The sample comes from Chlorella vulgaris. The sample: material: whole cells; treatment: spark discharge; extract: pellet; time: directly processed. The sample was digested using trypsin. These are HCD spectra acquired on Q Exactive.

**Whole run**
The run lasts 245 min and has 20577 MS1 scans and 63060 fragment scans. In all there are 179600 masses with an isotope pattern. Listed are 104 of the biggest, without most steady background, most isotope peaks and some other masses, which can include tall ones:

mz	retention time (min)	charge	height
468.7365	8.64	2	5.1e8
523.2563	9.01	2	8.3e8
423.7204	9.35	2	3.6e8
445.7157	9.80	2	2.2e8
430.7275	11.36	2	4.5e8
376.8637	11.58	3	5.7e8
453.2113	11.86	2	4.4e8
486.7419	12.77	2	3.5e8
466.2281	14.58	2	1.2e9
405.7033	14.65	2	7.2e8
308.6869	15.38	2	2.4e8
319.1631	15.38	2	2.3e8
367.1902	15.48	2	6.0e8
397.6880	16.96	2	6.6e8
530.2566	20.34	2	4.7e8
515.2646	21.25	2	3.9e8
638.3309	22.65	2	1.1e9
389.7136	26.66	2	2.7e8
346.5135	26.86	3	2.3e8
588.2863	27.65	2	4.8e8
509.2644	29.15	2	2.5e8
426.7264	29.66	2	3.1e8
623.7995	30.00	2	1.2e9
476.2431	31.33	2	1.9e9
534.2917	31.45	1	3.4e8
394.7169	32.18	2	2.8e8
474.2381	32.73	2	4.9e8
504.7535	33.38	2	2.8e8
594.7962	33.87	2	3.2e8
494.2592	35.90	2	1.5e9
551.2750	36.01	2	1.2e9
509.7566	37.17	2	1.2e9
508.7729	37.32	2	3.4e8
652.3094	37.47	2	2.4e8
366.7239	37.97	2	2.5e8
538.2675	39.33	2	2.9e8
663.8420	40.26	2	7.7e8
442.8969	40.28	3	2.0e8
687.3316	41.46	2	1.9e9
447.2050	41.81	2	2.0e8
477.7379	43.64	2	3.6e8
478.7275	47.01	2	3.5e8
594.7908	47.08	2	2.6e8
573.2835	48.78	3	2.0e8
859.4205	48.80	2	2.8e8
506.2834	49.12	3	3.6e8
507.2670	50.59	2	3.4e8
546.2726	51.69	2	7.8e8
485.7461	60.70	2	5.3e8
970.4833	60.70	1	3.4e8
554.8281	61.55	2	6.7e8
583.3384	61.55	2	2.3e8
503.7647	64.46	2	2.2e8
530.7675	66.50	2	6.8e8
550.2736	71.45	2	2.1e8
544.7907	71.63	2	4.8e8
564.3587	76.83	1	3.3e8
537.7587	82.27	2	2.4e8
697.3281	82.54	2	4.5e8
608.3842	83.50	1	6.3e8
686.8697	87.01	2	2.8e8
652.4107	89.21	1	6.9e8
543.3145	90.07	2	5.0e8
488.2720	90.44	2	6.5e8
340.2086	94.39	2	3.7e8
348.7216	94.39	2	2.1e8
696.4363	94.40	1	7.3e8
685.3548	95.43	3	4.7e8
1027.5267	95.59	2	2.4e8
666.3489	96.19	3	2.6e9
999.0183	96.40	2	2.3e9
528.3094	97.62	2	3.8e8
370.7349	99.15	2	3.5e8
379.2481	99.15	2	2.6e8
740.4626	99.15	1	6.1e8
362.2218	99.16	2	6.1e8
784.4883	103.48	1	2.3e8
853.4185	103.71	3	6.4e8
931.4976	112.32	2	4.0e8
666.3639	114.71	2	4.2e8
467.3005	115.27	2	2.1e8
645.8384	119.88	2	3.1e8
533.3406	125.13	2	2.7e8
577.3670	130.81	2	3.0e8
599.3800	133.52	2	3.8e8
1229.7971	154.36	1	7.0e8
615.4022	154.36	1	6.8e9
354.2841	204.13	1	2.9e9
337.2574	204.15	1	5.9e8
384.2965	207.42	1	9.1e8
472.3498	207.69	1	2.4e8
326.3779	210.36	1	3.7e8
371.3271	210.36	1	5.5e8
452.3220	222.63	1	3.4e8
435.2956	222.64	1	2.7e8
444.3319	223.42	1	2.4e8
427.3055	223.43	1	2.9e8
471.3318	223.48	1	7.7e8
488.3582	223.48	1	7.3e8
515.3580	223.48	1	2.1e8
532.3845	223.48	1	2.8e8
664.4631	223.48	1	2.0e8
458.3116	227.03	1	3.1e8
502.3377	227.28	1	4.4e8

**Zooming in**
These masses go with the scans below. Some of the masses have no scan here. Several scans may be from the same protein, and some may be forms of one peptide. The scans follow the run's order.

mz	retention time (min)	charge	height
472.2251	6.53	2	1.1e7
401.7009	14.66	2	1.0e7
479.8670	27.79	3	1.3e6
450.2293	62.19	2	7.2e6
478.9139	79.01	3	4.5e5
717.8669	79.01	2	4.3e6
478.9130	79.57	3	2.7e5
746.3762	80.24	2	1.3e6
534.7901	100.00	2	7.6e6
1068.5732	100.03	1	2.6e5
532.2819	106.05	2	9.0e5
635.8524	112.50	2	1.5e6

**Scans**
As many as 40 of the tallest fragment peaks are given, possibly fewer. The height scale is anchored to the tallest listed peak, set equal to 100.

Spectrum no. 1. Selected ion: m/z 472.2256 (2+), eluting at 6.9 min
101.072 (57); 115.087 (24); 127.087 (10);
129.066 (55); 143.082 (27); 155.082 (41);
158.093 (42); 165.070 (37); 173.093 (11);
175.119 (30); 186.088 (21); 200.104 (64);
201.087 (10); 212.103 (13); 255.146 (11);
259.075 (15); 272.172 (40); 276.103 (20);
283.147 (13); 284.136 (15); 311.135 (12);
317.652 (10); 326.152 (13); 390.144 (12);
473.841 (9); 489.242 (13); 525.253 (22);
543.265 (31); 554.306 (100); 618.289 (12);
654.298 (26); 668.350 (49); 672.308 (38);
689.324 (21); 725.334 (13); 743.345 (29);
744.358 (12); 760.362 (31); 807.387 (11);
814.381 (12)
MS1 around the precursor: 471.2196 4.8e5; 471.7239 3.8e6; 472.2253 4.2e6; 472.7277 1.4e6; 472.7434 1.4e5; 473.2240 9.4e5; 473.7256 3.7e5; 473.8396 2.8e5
Fragment assignments: 175.119 = y_1, 272.172 = y_2, 554.306 = y_5, 668.350 = y_6, 276.103 = b_2, 390.144 = b_3, 158.093 = y_1-NH3, 255.146 = y_2-NH3, 212.103 = b_2-CH4SO, 259.075 = b_2-NH3, 101.072 = imm Q
Match: M(+15.99)QNPGQPR
How sure: near certain
Competing matches: none found
Protein: EF-hand domain-containing protein (D9Q98_008245, A0A9D4TGC4)

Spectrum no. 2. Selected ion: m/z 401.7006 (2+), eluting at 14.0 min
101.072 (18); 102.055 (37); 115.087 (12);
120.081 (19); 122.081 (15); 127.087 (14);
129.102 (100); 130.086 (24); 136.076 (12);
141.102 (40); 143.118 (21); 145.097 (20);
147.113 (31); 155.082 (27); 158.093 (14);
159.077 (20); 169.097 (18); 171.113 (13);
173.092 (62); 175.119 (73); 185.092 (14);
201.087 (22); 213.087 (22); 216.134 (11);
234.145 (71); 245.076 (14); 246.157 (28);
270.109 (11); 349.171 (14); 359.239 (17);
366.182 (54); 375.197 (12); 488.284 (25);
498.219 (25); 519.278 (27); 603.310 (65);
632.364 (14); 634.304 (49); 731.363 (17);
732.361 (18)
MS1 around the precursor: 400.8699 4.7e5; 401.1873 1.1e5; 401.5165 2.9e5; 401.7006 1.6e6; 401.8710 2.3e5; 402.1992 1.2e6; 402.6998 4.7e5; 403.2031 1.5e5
Fragment assignments: 147.113 = y_1, 234.145 = y_2, 349.171 = y_3, 519.278 = y_5, 634.304 = y_6, 731.363 = y_7, 366.182 = y_7²⁺, 169.097 = b_2, 129.102 = y_1-H2O, 130.086 = y_1-NH3, 216.134 = y_2-H2O, 141.102 = a_2, 270.109 = int(PDG), 498.219 = int(PDGLD)
Match: APDGLDSK
How sure: near certain
Competing matches: none found
Protein: EF-hand domain-containing protein (D9Q98_008245, A0A9D4TGC4)

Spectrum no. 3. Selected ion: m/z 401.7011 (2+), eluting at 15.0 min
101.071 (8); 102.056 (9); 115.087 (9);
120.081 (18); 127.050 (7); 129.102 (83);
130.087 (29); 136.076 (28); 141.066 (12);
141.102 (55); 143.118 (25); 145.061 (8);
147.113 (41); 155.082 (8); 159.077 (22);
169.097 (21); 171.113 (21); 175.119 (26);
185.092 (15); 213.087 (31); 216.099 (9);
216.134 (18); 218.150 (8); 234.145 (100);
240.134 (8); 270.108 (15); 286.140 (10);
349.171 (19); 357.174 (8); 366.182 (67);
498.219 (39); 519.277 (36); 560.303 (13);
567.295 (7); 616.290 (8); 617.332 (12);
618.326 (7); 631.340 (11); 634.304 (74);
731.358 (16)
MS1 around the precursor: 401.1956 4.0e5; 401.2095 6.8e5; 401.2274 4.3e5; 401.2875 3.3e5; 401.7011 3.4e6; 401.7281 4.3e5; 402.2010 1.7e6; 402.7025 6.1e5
The same precursor as scan 2. The peaks in common include that scan's b_2, y_1, y_2, y_3, y_5, y_6, y_7 and y_7²⁺.
Fragment assignments: 147.113 = y_1, 234.145 = y_2, 349.171 = y_3, 519.277 = y_5, 634.304 = y_6, 731.358 = y_7, 366.182 = y_7²⁺, 169.097 = b_2, 129.102 = y_1-H2O, 130.087 = y_1-NH3, 216.134 = y_2-H2O, 616.290 = y_6-H2O, 357.174 = y_7-H2O²⁺, 141.102 = a_2, 143.118 = int(GL-CO), 171.113 = int(GL), 185.092 = int(PD-CO), 213.087 = int(PD), 270.108 = int(PDG), 286.140 = int(DGL), 498.219 = int(PDGLD)
Match: APDGLDSK
How sure: near certain
Competing matches: none found
Protein: EF-hand domain-containing protein (D9Q98_008245, A0A9D4TGC4)

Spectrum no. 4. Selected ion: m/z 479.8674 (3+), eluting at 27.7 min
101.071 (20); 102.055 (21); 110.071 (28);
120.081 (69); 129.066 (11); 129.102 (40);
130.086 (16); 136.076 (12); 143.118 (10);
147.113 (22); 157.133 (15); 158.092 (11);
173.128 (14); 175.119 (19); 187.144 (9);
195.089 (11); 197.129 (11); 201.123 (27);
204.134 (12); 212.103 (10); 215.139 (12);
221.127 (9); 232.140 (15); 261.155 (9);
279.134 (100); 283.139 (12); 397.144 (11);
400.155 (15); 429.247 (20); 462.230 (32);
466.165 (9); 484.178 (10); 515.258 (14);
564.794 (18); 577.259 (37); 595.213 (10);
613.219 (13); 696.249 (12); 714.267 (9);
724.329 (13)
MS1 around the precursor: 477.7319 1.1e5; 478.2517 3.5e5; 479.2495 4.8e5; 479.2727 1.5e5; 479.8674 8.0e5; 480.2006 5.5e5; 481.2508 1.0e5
Fragment assignments: 175.119 = y_1, 232.140 = y_2, 462.230 = y_4, 577.259 = y_5, 724.329 = y_6, 195.089 = b_2, 397.144 = b_4, 484.178 = b_5, 613.219 = b_6, 714.267 = b_7, 158.092 = y_1-NH3, 466.165 = b_5-H2O, 595.213 = b_6-H2O, 102.055 = imm E, 110.071 = imm H, 120.081 = imm F
Match: HGSDSETFDTEGR
How sure: near certain
Competing matches: none found
Protein: EF-hand domain-containing protein (D9Q98_008245, A0A9D4TGC4)

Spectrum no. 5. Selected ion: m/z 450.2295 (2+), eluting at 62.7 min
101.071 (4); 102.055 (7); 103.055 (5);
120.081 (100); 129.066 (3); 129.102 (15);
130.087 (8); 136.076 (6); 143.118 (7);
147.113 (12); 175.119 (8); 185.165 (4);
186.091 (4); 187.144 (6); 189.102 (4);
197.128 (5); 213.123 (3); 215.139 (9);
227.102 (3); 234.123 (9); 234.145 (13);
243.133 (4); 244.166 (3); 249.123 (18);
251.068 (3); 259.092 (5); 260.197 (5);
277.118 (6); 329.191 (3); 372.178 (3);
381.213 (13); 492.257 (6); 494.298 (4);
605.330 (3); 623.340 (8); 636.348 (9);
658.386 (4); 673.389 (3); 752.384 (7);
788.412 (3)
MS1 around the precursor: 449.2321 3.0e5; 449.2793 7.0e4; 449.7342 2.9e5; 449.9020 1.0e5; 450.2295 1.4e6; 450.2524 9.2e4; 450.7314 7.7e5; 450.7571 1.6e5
Fragment assignments: 147.113 = y_1, 234.145 = y_2, 381.213 = y_3, 494.298 = y_4, 623.340 = y_5, 752.384 = y_6, 277.118 = b_2, 129.102 = y_1-H2O, 130.087 = y_1-NH3, 605.330 = y_5-H2O, 249.123 = a_2, 215.139 = int(EI-CO), 243.133 = int(EI), 259.092 = int(EE), 372.178 = int(EEI), 102.055 = imm E, 120.081 = imm F
Match: FEEIFSK
How sure: near certain
Competing matches: none found
Protein: EF-hand domain-containing protein (D9Q98_008245, A0A9D4TGC4)

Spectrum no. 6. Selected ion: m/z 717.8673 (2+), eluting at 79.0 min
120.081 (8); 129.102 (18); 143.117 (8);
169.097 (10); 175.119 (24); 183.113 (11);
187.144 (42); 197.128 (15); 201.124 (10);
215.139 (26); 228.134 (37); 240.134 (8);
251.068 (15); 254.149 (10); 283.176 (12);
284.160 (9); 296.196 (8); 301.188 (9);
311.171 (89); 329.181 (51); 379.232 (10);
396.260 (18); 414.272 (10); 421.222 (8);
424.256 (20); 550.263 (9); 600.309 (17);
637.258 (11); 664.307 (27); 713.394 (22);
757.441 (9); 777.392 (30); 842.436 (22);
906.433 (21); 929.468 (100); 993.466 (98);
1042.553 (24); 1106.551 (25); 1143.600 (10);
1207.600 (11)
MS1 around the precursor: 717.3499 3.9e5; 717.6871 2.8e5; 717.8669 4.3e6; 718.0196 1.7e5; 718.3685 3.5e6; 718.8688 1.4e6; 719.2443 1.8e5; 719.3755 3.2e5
Fragment assignments: 175.119 = y_1, 421.222 = y_3, 550.263 = y_4, 664.307 = y_5, 777.392 = y_6, 906.433 = y_7, 993.466 = y_8, 1106.551 = y_9, 1207.600 = y_10, 228.134 = b_3, 329.181 = b_4, 600.309 = y_5-CH4SO, 713.394 = y_6-CH4SO, 842.436 = y_7-CH4SO, 929.468 = y_8-CH4SO, 1042.553 = y_9-CH4SO, 1143.600 = y_10-CH4SO, 311.171 = b_4-H2O, 424.256 = b_5-H2O, 301.188 = a_4, 183.113 = int(IS-H2O), 187.144 = int(LT-CO), 197.128 = int(LT-H2O), 201.124 = int(IS), 215.139 = int(LT)
Match: GGLTISELNEM(+15.99)VR
How sure: near certain
Competing matches: none found
Protein: EF-hand domain-containing protein (D9Q98_008245, A0A9D4TGC4)

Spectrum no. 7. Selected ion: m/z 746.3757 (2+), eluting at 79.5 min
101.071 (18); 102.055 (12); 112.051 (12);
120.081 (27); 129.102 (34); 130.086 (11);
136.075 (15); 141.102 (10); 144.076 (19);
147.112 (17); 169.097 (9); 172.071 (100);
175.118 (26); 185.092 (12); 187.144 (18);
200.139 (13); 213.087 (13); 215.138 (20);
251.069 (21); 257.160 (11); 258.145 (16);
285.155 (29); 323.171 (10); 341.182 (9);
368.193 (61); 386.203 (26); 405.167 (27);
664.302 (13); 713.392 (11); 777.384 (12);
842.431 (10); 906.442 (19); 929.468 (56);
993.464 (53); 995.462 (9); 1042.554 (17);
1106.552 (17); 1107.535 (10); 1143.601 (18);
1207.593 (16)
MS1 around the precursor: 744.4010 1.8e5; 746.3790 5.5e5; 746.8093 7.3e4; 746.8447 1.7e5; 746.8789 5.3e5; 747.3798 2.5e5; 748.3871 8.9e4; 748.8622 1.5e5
Against scan 6, the neutral mass is about 57.02 Da heavier. Shared peaks include that scan's y_1, y_5, y_6, y_7, y_8, y_9 and y_10. Shifted by that mass: that scan's b_3 to 285.155, b_4 to 386.203.
Fragment assignments: 175.118 = y_1, 664.302 = y_5, 777.384 = y_6, 906.442 = y_7, 993.464 = y_8, 1106.552 = y_9, 1207.593 = y_10, 172.071 = b_2, 285.155 = b_3, 386.203 = b_4, 713.392 = y_6-CH4SO, 842.431 = y_7-CH4SO, 929.468 = y_8-CH4SO, 1042.554 = y_9-CH4SO, 1143.601 = y_10-CH4SO, 368.193 = b_4-H2O, 144.076 = a_2, 257.160 = a_3, 187.144 = int(LT-CO), 215.138 = int(LT), 102.055 = imm E
Match: (+57.02)-GGLTISELNEM(+15.99)VR
How sure: likely
Competing matches: none found
Protein: EF-hand domain-containing protein (D9Q98_008245, A0A9D4TGC4), if the peptide is right

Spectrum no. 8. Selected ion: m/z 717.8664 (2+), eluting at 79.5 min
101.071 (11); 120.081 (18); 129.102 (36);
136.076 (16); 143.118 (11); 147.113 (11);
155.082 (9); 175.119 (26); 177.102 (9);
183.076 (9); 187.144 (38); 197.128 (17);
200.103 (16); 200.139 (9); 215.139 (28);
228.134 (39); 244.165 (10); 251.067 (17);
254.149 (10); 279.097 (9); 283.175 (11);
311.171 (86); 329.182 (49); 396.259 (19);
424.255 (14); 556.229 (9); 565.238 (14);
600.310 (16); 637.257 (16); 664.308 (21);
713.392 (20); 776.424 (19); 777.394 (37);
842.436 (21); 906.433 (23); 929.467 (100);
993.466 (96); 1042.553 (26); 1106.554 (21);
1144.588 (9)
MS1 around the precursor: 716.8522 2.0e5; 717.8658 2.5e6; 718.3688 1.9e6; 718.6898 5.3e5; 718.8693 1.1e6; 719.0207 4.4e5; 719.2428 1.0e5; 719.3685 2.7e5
Same precursor as scan 6. Shared peaks include scan 6's b_3, b_4, y_1, y_5, y_6, y_7, y_8 and y_9.
Fragment assignments: 175.119 = y_1, 664.308 = y_5, 777.394 = y_6, 906.433 = y_7, 993.466 = y_8, 1106.554 = y_9, 228.134 = b_3, 329.182 = b_4, 600.310 = y_5-CH4SO, 713.392 = y_6-CH4SO, 842.436 = y_7-CH4SO, 929.467 = y_8-CH4SO, 1042.553 = y_9-CH4SO, 311.171 = b_4-H2O, 424.255 = b_5-H2O, 200.139 = a_3, 187.144 = int(LT-CO), 197.128 = int(LT-H2O), 215.139 = int(LT)
Match: GGLTISELNEM(+15.99)VR
How sure: near certain
Competing matches: none found
Protein: EF-hand domain-containing protein (D9Q98_008245, A0A9D4TGC4)

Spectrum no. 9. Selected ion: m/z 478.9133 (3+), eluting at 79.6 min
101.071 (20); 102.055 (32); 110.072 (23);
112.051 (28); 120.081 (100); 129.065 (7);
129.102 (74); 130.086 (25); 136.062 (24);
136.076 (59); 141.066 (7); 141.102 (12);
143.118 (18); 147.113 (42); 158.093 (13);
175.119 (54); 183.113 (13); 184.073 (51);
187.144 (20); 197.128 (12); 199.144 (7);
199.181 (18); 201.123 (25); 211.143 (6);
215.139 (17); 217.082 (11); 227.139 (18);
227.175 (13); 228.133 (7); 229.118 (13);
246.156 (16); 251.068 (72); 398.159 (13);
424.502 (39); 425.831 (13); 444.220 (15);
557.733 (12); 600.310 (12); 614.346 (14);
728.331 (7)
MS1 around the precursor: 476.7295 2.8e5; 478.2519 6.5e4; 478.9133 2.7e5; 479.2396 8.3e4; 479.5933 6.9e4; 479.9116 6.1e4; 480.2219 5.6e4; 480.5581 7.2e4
Fragment assignments: 175.119 = y_1, 228.133 = b_3, 158.093 = y_1-NH3, 600.310 = y_5-CH4SO, 102.055 = imm E
Match: GGLTISELNEM(+15.99)VR
How sure: toss-up
Competing matches: none found
Protein: EF-hand domain-containing protein (D9Q98_008245, A0A9D4TGC4), if the peptide is right

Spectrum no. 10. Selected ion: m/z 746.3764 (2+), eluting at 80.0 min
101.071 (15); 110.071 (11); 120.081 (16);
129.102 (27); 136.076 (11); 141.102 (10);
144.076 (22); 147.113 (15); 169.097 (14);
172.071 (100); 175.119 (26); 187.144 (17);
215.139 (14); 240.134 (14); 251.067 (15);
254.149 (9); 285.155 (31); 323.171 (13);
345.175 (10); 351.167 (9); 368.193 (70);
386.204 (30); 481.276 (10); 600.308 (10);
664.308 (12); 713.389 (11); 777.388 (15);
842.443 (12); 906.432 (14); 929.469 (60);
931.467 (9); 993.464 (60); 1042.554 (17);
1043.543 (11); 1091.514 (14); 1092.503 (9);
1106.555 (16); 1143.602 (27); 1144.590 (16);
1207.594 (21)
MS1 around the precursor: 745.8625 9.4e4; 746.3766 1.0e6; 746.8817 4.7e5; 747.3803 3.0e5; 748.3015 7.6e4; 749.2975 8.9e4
Compared with scan 6, this peptide measures about 57.02 Da heavier. Recurring here: that scan's y_1, y_5, y_6, y_7, y_8, y_9 and y_10. Shifted by that mass: scan 6's b_3 to 285.155, b_4 to 386.204.
Fragment assignments: 175.119 = y_1, 664.308 = y_5, 777.388 = y_6, 906.432 = y_7, 993.464 = y_8, 1106.555 = y_9, 1207.594 = y_10, 172.071 = b_2, 285.155 = b_3, 386.204 = b_4, 600.308 = y_5-CH4SO, 713.389 = y_6-CH4SO, 929.469 = y_8-CH4SO, 1042.554 = y_9-CH4SO, 1143.602 = y_10-CH4SO, 368.193 = b_4-H2O, 481.276 = b_5-H2O, 144.076 = a_2, 187.144 = int(LT-CO), 215.139 = int(LT)
Match: (+57.02)-GGLTISELNEM(+15.99)VR
How sure: likely
Competing matches: none found
Protein: EF-hand domain-containing protein (D9Q98_008245, A0A9D4TGC4), if the peptide is right

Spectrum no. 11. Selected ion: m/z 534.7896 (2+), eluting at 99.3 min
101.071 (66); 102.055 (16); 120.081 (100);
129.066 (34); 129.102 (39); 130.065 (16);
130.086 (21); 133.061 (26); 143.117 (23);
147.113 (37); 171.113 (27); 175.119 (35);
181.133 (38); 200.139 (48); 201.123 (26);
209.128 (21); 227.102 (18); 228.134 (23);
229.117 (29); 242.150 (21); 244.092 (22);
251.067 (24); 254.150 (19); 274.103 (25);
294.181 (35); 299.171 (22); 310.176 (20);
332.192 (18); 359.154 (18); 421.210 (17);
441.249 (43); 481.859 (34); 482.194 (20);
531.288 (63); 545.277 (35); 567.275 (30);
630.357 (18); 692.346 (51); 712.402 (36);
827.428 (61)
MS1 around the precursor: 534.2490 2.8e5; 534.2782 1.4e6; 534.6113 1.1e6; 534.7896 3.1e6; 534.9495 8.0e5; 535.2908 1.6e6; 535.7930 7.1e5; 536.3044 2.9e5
Fragment assignments: 147.113 = y_1, 294.181 = y_2, 441.249 = y_3, 712.402 = y_6, 827.428 = y_7, 129.066 = b_2, 242.150 = b_3, 129.102 = y_1-H2O, 130.086 = y_1-NH3, 101.071 = a_2, 274.103 = int(DGT), 120.081 = imm F
Match: GAIDGTIFFK
How sure: near certain
Competing matches: none found
Protein: EF-hand domain-containing protein (D9Q98_008245, A0A9D4TGC4)

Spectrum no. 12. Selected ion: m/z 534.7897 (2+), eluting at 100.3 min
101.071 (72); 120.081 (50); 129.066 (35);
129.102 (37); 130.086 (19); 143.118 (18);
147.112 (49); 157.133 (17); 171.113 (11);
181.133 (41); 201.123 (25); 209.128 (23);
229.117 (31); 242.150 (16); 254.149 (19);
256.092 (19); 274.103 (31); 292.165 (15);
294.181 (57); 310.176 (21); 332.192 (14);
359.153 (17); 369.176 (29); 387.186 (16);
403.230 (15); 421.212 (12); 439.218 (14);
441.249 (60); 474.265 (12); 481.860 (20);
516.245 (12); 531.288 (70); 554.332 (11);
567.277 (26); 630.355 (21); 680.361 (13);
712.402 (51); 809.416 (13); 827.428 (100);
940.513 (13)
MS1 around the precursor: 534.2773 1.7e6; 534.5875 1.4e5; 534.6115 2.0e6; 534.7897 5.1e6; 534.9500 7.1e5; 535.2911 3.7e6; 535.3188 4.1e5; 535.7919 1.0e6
Same precursor as scan 11. Recurring here: that scan's b_2, b_3, y_1, y_2, y_3, y_6 and y_7.
Fragment assignments: 147.112 = y_1, 294.181 = y_2, 441.249 = y_3, 554.332 = y_4, 712.402 = y_6, 827.428 = y_7, 940.513 = y_8, 129.066 = b_2, 242.150 = b_3, 129.102 = y_1-H2O, 130.086 = y_1-NH3, 809.416 = y_7-H2O, 101.071 = a_2, 201.123 = int(ID-CO), 229.117 = int(ID), 256.092 = int(DGT-H2O), 274.103 = int(DGT), 387.186 = int(IDGT), 120.081 = imm F
Match: GAIDGTIFFK
How sure: near certain
Competing matches: none found
Protein: EF-hand domain-containing protein (D9Q98_008245, A0A9D4TGC4)

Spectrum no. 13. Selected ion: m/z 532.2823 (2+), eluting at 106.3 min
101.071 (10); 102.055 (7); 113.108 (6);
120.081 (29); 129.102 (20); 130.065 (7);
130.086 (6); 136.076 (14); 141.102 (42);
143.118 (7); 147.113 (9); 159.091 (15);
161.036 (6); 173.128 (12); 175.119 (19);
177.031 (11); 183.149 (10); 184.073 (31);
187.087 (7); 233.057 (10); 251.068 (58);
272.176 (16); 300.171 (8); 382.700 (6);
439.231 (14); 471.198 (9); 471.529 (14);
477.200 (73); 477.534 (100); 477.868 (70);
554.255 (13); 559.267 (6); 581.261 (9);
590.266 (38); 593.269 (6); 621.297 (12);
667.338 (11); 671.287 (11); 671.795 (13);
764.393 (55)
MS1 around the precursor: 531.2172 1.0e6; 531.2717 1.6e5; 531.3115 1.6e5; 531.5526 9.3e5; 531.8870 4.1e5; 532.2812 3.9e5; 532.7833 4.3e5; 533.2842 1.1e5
Fragment assignments: 175.119 = y_1, 439.231 = y_3, 554.255 = y_4, 667.338 = y_5, 764.393 = y_6, 382.700 = y_6²⁺, 300.171 = b_2, 272.176 = a_2, 136.076 = imm Y, 159.091 = imm W
Match: IWPLDTYR
How sure: very likely
Competing matches: none found
Protein: EF-hand domain-containing protein (D9Q98_008245, A0A9D4TGC4)

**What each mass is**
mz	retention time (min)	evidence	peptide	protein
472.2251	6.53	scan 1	M(+15.99)QNPGQPR	EF-hand domain-containing protein (A0A9D4TGC4)
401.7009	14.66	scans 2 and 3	APDGLDSK	EF-hand domain-containing protein (A0A9D4TGC4)
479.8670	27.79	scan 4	HGSDSETFDTEGR	EF-hand domain-containing protein (A0A9D4TGC4)
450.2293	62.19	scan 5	FEEIFSK	EF-hand domain-containing protein (A0A9D4TGC4)
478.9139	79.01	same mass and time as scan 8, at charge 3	GGLTISELNEM(+15.99)VR	EF-hand domain-containing protein (A0A9D4TGC4)
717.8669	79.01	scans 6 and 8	GGLTISELNEM(+15.99)VR	EF-hand domain-containing protein (A0A9D4TGC4)
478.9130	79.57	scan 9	GGLTISELNEM(+15.99)VR (uncertain)	EF-hand domain-containing protein (A0A9D4TGC4), if the peptide is right
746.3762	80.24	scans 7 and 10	(+57.02)-GGLTISELNEM(+15.99)VR (uncertain)	EF-hand domain-containing protein (A0A9D4TGC4), if the peptide is right
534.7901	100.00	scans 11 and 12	GAIDGTIFFK	EF-hand domain-containing protein (A0A9D4TGC4)
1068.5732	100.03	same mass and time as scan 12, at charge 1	GAIDGTIFFK	EF-hand domain-containing protein (A0A9D4TGC4)
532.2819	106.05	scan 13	IWPLDTYR	EF-hand domain-containing protein (A0A9D4TGC4)
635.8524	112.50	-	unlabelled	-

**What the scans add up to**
- Scans 1, 2, 3, 4, 5, 6, 8, 11, 12 and 13: 7 peptides of EF-hand domain-containing protein (D9Q98_008245, A0A9D4TGC4). These scans cover residues 31-46, 84-91, 140-152, 158-164, 171-183 and 225-234 of its 260 residues. Scans 7, 9 and 10 may belong here too.